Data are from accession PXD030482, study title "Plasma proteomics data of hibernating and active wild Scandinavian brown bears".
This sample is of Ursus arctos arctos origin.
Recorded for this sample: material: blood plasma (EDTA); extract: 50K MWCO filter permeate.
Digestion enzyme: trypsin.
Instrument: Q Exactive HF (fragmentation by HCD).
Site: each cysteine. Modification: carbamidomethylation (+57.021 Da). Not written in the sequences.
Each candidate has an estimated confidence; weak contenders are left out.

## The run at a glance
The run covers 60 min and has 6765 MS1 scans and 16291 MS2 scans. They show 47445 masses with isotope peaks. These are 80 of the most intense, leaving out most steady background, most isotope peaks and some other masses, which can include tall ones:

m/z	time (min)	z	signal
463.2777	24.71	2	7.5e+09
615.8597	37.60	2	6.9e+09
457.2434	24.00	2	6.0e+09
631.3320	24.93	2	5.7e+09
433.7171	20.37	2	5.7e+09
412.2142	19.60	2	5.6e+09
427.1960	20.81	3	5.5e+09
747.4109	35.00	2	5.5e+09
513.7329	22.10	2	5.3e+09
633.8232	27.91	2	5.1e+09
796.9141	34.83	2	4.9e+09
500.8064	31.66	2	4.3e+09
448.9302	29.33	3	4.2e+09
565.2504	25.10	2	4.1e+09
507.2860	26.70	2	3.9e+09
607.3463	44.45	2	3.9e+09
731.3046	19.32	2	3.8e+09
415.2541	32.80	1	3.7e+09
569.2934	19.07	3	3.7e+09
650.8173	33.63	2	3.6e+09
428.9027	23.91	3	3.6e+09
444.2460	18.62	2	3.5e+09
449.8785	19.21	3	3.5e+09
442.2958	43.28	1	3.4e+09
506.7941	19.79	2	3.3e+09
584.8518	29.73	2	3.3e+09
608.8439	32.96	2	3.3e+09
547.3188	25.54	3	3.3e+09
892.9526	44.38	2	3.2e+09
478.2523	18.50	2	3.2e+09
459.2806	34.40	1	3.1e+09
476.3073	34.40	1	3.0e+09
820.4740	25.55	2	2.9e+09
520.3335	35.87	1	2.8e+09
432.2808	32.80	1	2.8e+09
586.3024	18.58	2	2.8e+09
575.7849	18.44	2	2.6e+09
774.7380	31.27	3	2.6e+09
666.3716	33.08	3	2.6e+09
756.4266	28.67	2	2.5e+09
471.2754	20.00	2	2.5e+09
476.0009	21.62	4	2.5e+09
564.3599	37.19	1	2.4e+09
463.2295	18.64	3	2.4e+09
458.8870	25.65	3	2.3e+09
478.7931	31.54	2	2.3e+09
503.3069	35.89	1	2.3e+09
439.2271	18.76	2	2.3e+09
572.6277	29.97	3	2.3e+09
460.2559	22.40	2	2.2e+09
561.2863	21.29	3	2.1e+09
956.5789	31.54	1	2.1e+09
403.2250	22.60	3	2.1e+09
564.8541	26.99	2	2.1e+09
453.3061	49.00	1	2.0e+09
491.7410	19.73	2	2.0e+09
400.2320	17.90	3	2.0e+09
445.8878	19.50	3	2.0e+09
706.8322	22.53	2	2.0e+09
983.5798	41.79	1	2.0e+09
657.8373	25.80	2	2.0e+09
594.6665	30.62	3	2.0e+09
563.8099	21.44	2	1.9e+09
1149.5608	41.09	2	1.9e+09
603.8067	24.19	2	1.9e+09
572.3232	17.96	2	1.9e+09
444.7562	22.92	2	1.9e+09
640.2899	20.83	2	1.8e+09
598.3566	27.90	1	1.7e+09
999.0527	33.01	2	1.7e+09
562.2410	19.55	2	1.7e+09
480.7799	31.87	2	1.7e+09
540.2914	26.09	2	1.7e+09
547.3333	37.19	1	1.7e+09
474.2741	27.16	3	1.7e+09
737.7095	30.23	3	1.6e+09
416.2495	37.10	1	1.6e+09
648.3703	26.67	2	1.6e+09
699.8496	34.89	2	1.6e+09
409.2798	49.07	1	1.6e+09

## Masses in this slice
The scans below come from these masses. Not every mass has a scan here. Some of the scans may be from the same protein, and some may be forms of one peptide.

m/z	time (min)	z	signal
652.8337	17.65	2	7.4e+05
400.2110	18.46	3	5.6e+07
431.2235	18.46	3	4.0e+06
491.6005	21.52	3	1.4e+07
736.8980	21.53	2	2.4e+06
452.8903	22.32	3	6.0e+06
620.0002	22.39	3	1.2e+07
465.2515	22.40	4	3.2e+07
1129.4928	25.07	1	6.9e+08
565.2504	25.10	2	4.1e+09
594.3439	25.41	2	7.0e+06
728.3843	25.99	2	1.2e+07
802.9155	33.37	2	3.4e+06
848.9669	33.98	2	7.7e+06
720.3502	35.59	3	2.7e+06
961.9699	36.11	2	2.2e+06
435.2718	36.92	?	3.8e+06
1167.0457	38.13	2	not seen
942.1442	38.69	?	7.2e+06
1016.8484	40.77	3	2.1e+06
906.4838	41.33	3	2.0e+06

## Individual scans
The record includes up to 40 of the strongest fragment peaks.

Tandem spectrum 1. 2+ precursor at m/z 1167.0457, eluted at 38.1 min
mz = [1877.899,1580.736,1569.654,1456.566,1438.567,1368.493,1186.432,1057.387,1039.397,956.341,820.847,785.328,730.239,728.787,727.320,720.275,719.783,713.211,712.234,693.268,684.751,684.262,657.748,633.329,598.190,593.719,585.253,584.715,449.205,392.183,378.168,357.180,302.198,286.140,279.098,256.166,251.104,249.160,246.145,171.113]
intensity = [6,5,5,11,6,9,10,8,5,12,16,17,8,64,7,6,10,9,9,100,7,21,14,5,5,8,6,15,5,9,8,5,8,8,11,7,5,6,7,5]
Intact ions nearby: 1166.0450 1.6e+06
Rank 1: NQPDPTVEEIENAFQGNLCR at M+2 (uncertain, 40%); WRM[+15.9949]SADAGGAEVLMLSFCSAR at M+2 (outside chance, 20%)
Different peptides fit this precursor.
What each peak is, taking the likeliest candidate: nothing assigned

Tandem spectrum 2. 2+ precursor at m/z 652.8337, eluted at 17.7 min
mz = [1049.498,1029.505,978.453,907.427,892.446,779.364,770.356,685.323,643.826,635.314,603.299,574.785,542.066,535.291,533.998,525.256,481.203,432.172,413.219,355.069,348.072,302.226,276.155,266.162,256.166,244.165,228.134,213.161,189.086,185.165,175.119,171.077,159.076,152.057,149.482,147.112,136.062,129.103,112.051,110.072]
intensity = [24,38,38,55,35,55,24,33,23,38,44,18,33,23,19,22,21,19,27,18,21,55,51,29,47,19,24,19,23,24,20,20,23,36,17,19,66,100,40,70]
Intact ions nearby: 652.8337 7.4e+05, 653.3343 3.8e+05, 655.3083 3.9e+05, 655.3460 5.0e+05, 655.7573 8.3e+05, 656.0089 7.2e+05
Rank 1: VGVAAHEDIHKE (secure, 99%)
What each peak is: 276.155 y2 +KE; 413.219 y3 +H; 770.356 y6 +EDI; 907.427 y7 +H; 978.453 y8 +A; 1049.498 y9 +A; 525.256 y9²⁺; 574.785 y10²⁺ +V; 603.299 y11²⁺ +G; 256.166 b3 +VGV; 535.291 b6 +AAH; 779.364 b8 +ED; 892.446 b9 +I; 1029.505 b10 +H; 129.103 a2; 643.826 p-H2O²⁺; 228.134 internal GVA; 266.162 internal HK; 110.072 imm. H

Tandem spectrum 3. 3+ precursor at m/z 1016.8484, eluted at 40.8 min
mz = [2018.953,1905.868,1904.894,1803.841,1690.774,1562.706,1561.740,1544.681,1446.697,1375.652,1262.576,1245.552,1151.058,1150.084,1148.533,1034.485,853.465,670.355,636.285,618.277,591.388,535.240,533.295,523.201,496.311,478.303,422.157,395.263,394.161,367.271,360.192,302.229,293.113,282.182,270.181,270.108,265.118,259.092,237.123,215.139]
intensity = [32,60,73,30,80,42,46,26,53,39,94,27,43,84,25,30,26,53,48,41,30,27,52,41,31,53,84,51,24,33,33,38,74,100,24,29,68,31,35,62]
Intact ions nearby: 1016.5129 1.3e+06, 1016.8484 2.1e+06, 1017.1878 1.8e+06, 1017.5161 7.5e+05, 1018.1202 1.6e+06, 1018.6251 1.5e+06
Rank 1: ITYEELPAIITIEDAINNNSYHGSELK at M+1 (secure, 99%)
What each peak is: 533.295 y5; 670.355 y6 +H; 1034.485 y9 +NSY; 1148.533 y10 +N; 1262.576 y11 +N; 1375.652 y12 +I; 1446.697 y13 +A; 1561.740 y14 +D; 1690.774 y15 +E; 1803.841 y16 +I; 1904.894 y17 +T; 1150.084 y21²⁺; 215.139 b2 +IT; 636.285 b5 +YEE; 1245.552 y11-NH3; 1544.681 y14-NH3; 360.192 b3-H2O; 618.277 b5-H2O; 237.123 internal TY-CO; 259.092 internal EE; 265.118 internal TY; 282.182 internal LPA; 293.113 internal YE; 394.161 internal TYE; 395.263 internal LPAI; 422.157 internal YEE; 496.311 internal PAIIT; 523.201 internal TYEE; 535.240 internal YEEL

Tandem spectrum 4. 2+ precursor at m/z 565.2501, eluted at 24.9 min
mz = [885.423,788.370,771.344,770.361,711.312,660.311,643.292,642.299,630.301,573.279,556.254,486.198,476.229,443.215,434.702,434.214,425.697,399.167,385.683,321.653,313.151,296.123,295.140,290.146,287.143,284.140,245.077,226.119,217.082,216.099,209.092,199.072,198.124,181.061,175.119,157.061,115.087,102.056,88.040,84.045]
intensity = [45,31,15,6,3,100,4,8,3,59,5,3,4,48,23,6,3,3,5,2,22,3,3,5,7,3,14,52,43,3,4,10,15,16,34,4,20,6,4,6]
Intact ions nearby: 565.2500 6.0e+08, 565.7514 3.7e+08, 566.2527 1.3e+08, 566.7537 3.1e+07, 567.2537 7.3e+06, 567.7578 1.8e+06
Rank 1: DEPQSPWDR (secure, 99%)
What each peak is: 175.119 y1 +R; 290.146 y2 +D; 476.229 y3 +W; 573.279 y4 +P; 287.143 y4²⁺; 660.311 y5 +S; 788.370 y6 +Q; 885.423 y7 +P; 443.215 y7²⁺; 245.077 b2 +DE; 642.299 y5-H2O; 321.653 y5-H2O²⁺; 770.361 y6-H2O; 771.344 y6-NH3; 385.683 y6-H2O²⁺; 434.214 y7-H2O²⁺; 434.702 y7-NH3²⁺; 88.040 a1; 217.082 a2; 198.124 internal PQ-CO; 216.099 internal QS; 226.119 internal PQ; 284.140 internal PW; 295.140 internal PQS-H2O; 313.151 internal PQS; 399.167 internal PWD; 486.198 internal SPWD; 711.312 internal PQSPWD; 84.045 imm. E-H2O; 102.056 imm. E

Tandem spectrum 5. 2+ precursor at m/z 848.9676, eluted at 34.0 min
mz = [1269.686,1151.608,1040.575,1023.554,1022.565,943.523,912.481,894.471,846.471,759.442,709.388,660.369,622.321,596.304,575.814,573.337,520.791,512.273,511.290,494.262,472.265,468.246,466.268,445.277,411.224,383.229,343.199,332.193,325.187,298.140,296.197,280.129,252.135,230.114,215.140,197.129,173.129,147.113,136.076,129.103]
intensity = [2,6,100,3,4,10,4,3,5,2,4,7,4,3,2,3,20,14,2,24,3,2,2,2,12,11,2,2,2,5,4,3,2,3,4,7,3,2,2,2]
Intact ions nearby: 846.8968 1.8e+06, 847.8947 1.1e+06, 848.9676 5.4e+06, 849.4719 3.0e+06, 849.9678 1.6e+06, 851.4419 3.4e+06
Rank 1: QSVLTQPPSVSGALGQK (secure, 99%)
What each peak is: 147.113 y1 +K; 332.193 y3 +GQ; 445.277 y4 +L; 573.337 y6 +GA; 660.369 y7 +S; 759.442 y8 +V; 846.471 y9 +S; 943.523 y10 +P; 472.265 y10²⁺; 1040.575 y11 +P; 520.791 y11²⁺; 1269.686 y13 +TQ; 129.103 y1-H2O; 1022.565 y11-H2O; 1023.554 y11-NH3; 1151.608 y12-NH3; 575.814 y12-H2O²⁺; 298.140 b3-NH3; 411.224 b4-NH3; 511.290 b5-H2O; 512.273 b5-NH3; 197.129 internal LT-H2O; 215.140 internal LT; 230.114 internal TQ; 325.187 internal LTQ-H2O; 343.199 internal LTQ; 468.246 internal PPSVS

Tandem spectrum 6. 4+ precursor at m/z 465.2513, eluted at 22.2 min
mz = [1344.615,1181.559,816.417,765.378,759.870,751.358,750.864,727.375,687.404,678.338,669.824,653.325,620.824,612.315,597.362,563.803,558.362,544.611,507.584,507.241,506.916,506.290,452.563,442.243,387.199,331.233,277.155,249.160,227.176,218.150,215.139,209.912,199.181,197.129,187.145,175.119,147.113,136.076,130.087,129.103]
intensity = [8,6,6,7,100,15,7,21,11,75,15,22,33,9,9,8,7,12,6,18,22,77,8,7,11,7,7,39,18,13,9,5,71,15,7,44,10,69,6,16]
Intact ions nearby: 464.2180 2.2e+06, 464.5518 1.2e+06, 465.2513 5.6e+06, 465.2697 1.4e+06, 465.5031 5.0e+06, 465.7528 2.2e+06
Rank 1: LLIYDNDKRPSGVPDR (secure, 99%)
What each peak is: 175.119 y1 +R; 387.199 y3 +PD; 727.375 y7; 442.243 y8²⁺ +R; 506.290 y9²⁺ +K; 563.803 y10²⁺ +D; 620.824 y11²⁺ +N; 678.338 y12²⁺ +D; 452.563 y12³⁺; 759.870 y13²⁺ +Y; 506.916 y13³⁺; 816.417 y14²⁺ +I; 544.611 y14³⁺; 227.176 b2 +LL; 612.315 y6-H2O; 669.824 y12-NH3²⁺; 750.864 y13-H2O²⁺; 751.358 y13-NH3²⁺; 199.181 a2; 197.129 internal VP; 249.160 internal IY-CO; 277.155 internal IY; 136.076 imm. Y

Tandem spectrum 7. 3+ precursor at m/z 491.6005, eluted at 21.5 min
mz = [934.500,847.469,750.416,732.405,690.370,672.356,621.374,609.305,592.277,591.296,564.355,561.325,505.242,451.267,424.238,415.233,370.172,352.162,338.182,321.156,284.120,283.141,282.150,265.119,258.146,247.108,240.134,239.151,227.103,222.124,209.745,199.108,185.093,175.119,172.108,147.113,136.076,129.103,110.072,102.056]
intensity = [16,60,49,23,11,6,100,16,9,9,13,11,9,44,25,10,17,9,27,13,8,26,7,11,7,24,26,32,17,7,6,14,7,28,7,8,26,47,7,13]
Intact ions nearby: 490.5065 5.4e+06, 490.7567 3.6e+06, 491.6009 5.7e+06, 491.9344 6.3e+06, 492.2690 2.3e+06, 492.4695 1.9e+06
Rank 1: QKPGQSPEGLIYR (secure, 99%)
What each peak is: 175.119 y1 +R; 338.182 y2 +Y; 451.267 y3 +I; 564.355 y4 +L; 621.374 y5 +G; 750.416 y6 +E; 847.469 y7 +P; 424.238 y7²⁺; 934.500 y8 +S; 321.156 y2-NH3; 732.405 y6-H2O; 415.233 y7-H2O²⁺; 239.151 b2-H2O; 240.134 b2-NH3; 609.305 b6-NH3; 185.093 internal SP; 199.108 internal PE-CO; 227.103 internal PE; 283.141 internal PGQ; 370.172 internal PGQS; 102.056 imm. E; 136.076 imm. Y

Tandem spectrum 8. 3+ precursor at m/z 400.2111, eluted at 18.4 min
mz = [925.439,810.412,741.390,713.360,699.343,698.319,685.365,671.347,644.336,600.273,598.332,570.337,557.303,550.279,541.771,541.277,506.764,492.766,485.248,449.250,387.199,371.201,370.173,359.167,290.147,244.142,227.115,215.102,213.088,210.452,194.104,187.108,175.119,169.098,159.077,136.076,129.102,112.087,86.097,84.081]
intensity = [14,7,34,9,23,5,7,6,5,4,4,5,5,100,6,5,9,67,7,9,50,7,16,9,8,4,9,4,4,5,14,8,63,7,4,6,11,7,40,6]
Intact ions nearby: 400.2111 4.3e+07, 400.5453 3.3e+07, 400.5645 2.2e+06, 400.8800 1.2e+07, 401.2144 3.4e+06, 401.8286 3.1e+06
Rank 1: VS[+27.9949]SRPSGIPDR (uncertain, 55%); VSS[+27.9949]RPSGIPDR (outside chance, 30%)
These differ only in where the modification sits.
What each peak is, taking the likeliest candidate: 175.119 y1 +R; 290.147 y2 +D; 387.199 y3 +P; 194.104 y3²⁺; 557.303 y5 +GI; 644.336 y6 +S; 741.390 y7 +P; 371.201 y7²⁺; 449.250 y8²⁺ +R; 492.766 y9²⁺ +S; 550.279 y10²⁺ +S[+27.9949]; 215.102 b2 +VS[+27.9949]; 699.343 b7; 370.173 y3-NH3; 541.277 y10-H2O²⁺; 541.771 y10-NH3²⁺; 187.108 a2; 671.347 a7; 213.088 internal PD; 244.142 internal SR; 359.167 internal S[+27.9949]SR; 86.097 imm. L/I; 112.087 imm. R-NH3

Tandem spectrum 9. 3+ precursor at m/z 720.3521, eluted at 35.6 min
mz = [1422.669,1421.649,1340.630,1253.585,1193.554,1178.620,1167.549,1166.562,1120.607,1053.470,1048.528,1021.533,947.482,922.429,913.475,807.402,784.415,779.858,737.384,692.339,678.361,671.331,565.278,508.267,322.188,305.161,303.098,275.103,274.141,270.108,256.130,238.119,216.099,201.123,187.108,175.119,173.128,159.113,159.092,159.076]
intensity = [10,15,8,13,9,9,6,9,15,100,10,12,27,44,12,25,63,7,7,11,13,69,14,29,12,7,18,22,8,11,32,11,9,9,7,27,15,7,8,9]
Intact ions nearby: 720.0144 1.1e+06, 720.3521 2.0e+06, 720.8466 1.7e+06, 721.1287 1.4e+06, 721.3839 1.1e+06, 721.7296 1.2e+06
Rank 1: ASQSLLHSN[+0.9840]GNTYLYWFR at M+1 (favoured, 80%); ASQSLLHSNGN[+0.9840]TYLYWFR at M+1 (outside chance, 10%)
What each peak is, taking the likeliest candidate: 175.119 y1 +R; 322.188 y2 +F; 508.267 y3 +W; 671.331 y4 +Y; 784.415 y5 +L; 947.482 y6 +Y; 1048.528 y7 +T; 1421.649 y11; 779.858 y12²⁺ +H; 159.076 b2 +AS; 305.161 y2-NH3; 270.108 b3-NH3; 807.402 b8-NH3; 922.429 b9-NH3; 1193.554 b12-H2O; 173.128 internal SL-CO; 201.123 internal SL; 216.099 internal SQ; 159.092 imm. W

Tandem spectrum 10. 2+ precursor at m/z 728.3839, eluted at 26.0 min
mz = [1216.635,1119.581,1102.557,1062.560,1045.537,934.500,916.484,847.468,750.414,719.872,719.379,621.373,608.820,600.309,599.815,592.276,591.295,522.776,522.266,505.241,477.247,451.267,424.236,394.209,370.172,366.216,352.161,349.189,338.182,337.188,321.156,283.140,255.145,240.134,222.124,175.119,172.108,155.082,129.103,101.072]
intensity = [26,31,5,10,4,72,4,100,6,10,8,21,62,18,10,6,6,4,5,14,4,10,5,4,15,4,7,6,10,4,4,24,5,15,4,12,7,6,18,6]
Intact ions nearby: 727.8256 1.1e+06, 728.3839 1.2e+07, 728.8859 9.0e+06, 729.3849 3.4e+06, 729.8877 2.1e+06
Relative to scan 7, this peptide measures about 17.03 Da lighter. Recurring here: that scan's y1, y2, y3, y5, y6, y7, y7²⁺ and y8.
Rank 1: [-17.0265]-QKPGQSPEGLIYR (secure, 99%)
What each peak is: 175.119 y1 +R; 338.182 y2 +Y; 451.267 y3 +I; 621.373 y5 +GL; 750.414 y6 +E; 847.468 y7 +P; 424.236 y7²⁺; 934.500 y8 +S; 1062.560 y9 +Q; 1119.581 y10 +G; 1216.635 y11 +P; 608.820 y11²⁺; 240.134 b2 +[-17.0265]-QK; 337.188 b3 +P; 394.209 b4 +G; 522.266 b5 +Q; 321.156 y2-NH3; 916.484 y8-H2O; 1045.537 y9-NH3; 522.776 y9-H2O²⁺; 1102.557 y10-NH3; 599.815 y11-H2O²⁺; 600.309 y11-NH3²⁺; 222.124 b2-H2O; 505.241 b5-NH3; 591.295 b6-H2O; 592.276 b6-NH3; 366.216 a4; 719.379 p-H2O²⁺; 719.872 p-NH3²⁺; 155.082 internal PG; 283.140 internal PGQ; 370.172 internal PGQS; 101.072 imm. Q

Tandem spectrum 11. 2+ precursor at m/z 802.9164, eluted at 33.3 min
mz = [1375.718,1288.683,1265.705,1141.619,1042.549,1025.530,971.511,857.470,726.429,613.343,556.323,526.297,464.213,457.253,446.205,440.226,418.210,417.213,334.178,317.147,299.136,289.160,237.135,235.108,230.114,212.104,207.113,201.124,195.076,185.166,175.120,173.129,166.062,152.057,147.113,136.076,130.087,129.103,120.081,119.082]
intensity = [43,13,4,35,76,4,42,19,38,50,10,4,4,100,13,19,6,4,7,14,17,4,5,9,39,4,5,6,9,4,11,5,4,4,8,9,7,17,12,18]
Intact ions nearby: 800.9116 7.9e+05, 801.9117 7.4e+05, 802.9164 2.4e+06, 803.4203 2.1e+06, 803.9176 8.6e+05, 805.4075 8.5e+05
Rank 1: TQSFVANMLGVPANR (secure, 99%)
What each peak is: 175.120 y1 +R; 289.160 y2 +N; 457.253 y4 +PA; 556.323 y5 +V; 613.343 y6 +G; 726.429 y7 +L; 857.470 y8 +M; 971.511 y9 +N; 1042.549 y10 +A; 1141.619 y11 +V; 1288.683 y12 +F; 1375.718 y13 +S; 230.114 b2 +TQ; 317.147 b3 +S; 464.213 b4 +F; 440.226 y4-NH3; 1025.530 y10-NH3; 212.104 b2-H2O; 299.136 b3-H2O; 446.205 b4-H2O; 207.113 internal SF-CO; 235.108 internal SF; 334.178 internal SFV; 120.081 imm. F

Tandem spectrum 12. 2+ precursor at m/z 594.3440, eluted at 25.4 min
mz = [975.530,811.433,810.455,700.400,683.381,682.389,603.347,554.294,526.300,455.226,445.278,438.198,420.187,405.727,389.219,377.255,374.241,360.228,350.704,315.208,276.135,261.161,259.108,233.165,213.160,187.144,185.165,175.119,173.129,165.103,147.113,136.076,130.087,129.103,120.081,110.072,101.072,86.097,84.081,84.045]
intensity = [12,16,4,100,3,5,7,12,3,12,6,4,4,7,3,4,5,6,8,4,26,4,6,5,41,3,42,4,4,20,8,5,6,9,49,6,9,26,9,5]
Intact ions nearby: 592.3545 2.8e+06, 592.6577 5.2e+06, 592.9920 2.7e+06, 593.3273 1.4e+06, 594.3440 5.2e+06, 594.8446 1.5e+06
Rank 1: VLFQPGTAQVK (secure, 99%)
What each peak is: 147.113 y1 +K; 374.241 y3 +QV; 445.278 y4 +A; 603.347 y6 +GT; 700.400 y7 +P; 350.704 y7²⁺; 975.530 y9 +FQ; 213.160 b2 +VL; 360.228 b3 +F; 129.103 y1-H2O; 130.087 y1-NH3; 682.389 y7-H2O; 810.455 y8-H2O; 811.433 y8-NH3; 405.727 y8-H2O²⁺; 185.165 a2; 233.165 internal LF-CO; 261.161 internal LF; 276.135 internal FQ; 389.219 internal LFQ; 455.226 internal PGTAQ; 554.294 internal PGTAQV; 84.045 imm. Q-NH3; 84.081 imm. K-NH3; 86.097 imm. L/I; 101.072 imm. Q; 120.081 imm. F

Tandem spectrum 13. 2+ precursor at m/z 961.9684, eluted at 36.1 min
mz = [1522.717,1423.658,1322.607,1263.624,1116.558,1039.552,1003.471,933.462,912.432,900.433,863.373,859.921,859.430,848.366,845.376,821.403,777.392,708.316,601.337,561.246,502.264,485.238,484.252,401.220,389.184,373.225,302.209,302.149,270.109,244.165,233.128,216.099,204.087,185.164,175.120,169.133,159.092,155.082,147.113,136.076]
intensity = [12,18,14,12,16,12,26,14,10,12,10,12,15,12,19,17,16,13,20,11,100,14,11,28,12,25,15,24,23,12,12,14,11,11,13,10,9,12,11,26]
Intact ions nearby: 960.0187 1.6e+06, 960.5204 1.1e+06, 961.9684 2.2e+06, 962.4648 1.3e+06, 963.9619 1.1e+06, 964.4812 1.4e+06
Rank 1: VPGFVCFISAEDVPGSNK (secure, 99%)
What each peak is: 147.113 y1 +K; 502.264 y5; 601.337 y6 +V; 1003.471 y10; 1116.558 y11 +I; 1263.624 y12 +F; 1423.658 y13 +C; 1522.717 y14 +V; 912.432 y17²⁺ +PGF; 401.220 b4; 1322.607 b12; 484.252 y5-H2O; 485.238 y5-NH3; 169.133 a2; 373.225 a4; 155.082 internal PG; 302.149 internal PGF; 561.246 internal PGFVC; 708.316 internal PGFVCF

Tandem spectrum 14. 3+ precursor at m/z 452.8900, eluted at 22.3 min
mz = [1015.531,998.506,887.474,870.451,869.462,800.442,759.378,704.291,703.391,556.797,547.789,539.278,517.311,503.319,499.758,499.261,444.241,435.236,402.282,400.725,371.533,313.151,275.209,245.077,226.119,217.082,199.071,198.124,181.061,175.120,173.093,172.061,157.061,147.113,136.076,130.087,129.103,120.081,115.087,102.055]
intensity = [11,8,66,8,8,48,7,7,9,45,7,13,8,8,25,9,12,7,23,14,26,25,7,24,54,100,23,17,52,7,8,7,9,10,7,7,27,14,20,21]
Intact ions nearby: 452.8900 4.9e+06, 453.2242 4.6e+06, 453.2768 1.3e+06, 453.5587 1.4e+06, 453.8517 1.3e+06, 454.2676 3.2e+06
Compared with scan 4, this peptide measures about 227.16 Da heavier. Recurring here: that scan's b2. Shifted by that mass, divided by the ion's charge: that scan's y1 to 402.282 (y3 here), y2 to 517.311 (y4 here), y3 to 703.391 (y5 here), y4 to 800.442 (y6 here), y4²⁺ to 400.725 (y6²⁺ here).
Rank 1: DEPQSPWDRVK (secure, 99%)
What each peak is: 147.113 y1 +K; 402.282 y3 +RV; 517.311 y4 +D; 703.391 y5 +W; 800.442 y6 +P; 400.725 y6²⁺; 887.474 y7 +S; 444.241 y7²⁺; 1015.531 y8 +Q; 556.797 y9²⁺ +P; 371.533 y9³⁺; 245.077 b2 +DE; 129.103 y1-H2O; 130.087 y1-NH3; 869.462 y7-H2O; 870.451 y7-NH3; 435.236 y7-H2O²⁺; 998.506 y8-NH3; 499.261 y8-H2O²⁺; 499.758 y8-NH3²⁺; 547.789 y9-H2O²⁺; 217.082 a2; 198.124 internal PQ-CO; 226.119 internal PQ; 313.151 internal PQS; 102.055 imm. E

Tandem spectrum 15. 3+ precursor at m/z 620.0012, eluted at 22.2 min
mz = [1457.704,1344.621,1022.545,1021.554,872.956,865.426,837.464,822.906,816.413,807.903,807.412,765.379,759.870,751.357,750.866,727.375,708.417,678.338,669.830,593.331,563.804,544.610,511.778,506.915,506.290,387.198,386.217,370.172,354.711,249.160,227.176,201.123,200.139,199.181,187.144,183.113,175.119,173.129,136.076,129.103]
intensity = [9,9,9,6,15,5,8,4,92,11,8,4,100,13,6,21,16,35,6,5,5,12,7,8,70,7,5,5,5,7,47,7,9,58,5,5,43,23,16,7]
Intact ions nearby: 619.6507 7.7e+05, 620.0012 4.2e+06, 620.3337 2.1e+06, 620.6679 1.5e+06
Same neutral mass as scan 6, in a different charge state and at about the same time. The peaks in common include scan 6's y7, y9²⁺, y10²⁺, y12²⁺, y13²⁺, y13³⁺, y14²⁺ and y14³⁺.
Rank 1: LLIYDNDKRPSGVPDR (secure, 99%)
What each peak is: 175.119 y1 +R; 387.198 y3 +PD; 727.375 y7; 506.290 y9²⁺ +KR; 563.804 y10²⁺ +D; 678.338 y12²⁺ +DN; 759.870 y13²⁺ +Y; 506.915 y13³⁺; 816.413 y14²⁺ +I; 544.610 y14³⁺; 872.956 y15²⁺ +L; 227.176 b2 +LL; 370.172 y3-NH3; 669.830 y12-NH3²⁺; 750.866 y13-H2O²⁺; 751.357 y13-NH3²⁺; 807.412 y14-H2O²⁺; 807.903 y14-NH3²⁺; 199.181 a2; 136.076 imm. Y

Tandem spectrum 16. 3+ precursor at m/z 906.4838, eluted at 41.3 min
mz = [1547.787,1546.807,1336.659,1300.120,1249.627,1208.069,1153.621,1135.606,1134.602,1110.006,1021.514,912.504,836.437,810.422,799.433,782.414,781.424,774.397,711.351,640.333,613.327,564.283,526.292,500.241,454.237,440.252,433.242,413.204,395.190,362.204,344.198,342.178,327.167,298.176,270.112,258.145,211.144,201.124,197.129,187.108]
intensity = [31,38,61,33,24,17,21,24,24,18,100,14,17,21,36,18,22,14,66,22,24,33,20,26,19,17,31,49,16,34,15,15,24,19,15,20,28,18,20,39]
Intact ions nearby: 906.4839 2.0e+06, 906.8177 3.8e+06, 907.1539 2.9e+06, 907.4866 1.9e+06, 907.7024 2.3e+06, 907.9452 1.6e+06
Rank 1: SVASLGGNIITASPISDLNPVFMASGAK (probable, 90%)
What each peak is: 362.204 y4; 433.242 y5 +A; 564.283 y6 +M; 711.351 y7 +F; 810.422 y8 +V; 454.237 y9²⁺ +P; 1021.514 y10 +N; 1134.602 y11 +L; 1249.627 y12 +D; 1336.659 y13 +S; 1546.807 y15 +PI; 187.108 b2 +SV; 258.145 b3 +A; 799.433 b9; 201.124 y2-NH3; 344.198 y4-H2O; 327.167 b4-H2O; 440.252 b5-H2O; 781.424 b9-H2O; 1153.621 b13-H2O; 197.129 internal PV; 211.144 internal PI; 298.176 internal SPI; 342.178 internal LGGN; 413.204 internal PISD; 526.292 internal PISDL; 640.333 internal PISDLN; 1135.606 y11 isotope

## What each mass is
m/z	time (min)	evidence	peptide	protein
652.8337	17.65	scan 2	VGVAAHEDIHKE	S100A8
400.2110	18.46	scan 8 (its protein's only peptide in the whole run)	VS[+27.9949]SRPSGIPDR (site uncertain)	Ig-like domain-containing protein (A0A452RJI3) (rests on one peptide)
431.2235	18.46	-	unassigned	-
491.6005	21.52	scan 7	QKPGQSPEGLIYR	Ig-like domain-containing protein (A0A452TSB7)
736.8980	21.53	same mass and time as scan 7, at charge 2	QKPGQSPEGLIYR	Ig-like domain-containing protein (A0A452TSB7)
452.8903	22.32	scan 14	DEPQSPWDRVK	APOA1
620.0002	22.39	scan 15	LLIYDNDKRPSGVPDR	Ig-like domain-containing protein (A0A452QHI1)
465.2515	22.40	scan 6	LLIYDNDKRPSGVPDR	Ig-like domain-containing protein (A0A452QHI1)
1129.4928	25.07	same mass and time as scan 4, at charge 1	DEPQSPWDR	APOA1
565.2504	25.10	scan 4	DEPQSPWDR	APOA1
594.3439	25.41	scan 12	VLFQPGTAQVK	XDH
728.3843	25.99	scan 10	[-17.0265]-QKPGQSPEGLIYR	Ig-like domain-containing protein (A0A452TSB7)
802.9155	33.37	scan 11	TQSFVANMLGVPANR	XDH
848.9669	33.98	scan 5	QSVLTQPPSVSGALGQK	Ig-like domain-containing protein (A0A452QHI1)
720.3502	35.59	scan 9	ASQSLLHSN[+0.9840]GNTYLYWFR at M+1 (uncertain)	Ig-like domain-containing protein (A0A452TSB7)
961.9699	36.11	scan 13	VPGFVCFISAEDVPGSNK	XDH
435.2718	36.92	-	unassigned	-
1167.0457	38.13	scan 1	NQPDPTVEEIENAFQGNLCR at M+2 (only a guess)	XDH, if the peptide is right
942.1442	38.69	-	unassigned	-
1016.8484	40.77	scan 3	ITYEELPAIITIEDAINNNSYHGSELK at M+1	XDH
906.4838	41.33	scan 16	SVASLGGNIITASPISDLNPVFMASGAK	XDH

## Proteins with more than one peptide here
- Scans 3, 11, 12, 13 and 16: 5 peptides of Xanthine dehydrogenase/oxidase (XDH, A0A384CUF5, Ursus maritimus). These scans cover residues 344-371, 440-450, 629-646, 688-714 and 773-787 of its 1333 residues. Scan 1 may belong here too.
- Scans 4 and 14: 2 peptides of Apolipoprotein A-I (APOA1, A0A452S0P0, Ursus americanus). These scans cover residues 25-35 of its 266 residues.
- Scans 5, 6 and 15: 2 peptides of Ig-like domain-containing protein (A0A452QHI1, Ursus americanus). These scans cover residues 20-36 and 66-81 of its 153 residues.
- Scans 7, 9 and 10: 2 peptides of Ig-like domain-containing protein (A0A452TSB7, Ursus maritimus). These scans cover residues 45-75 of its 151 residues.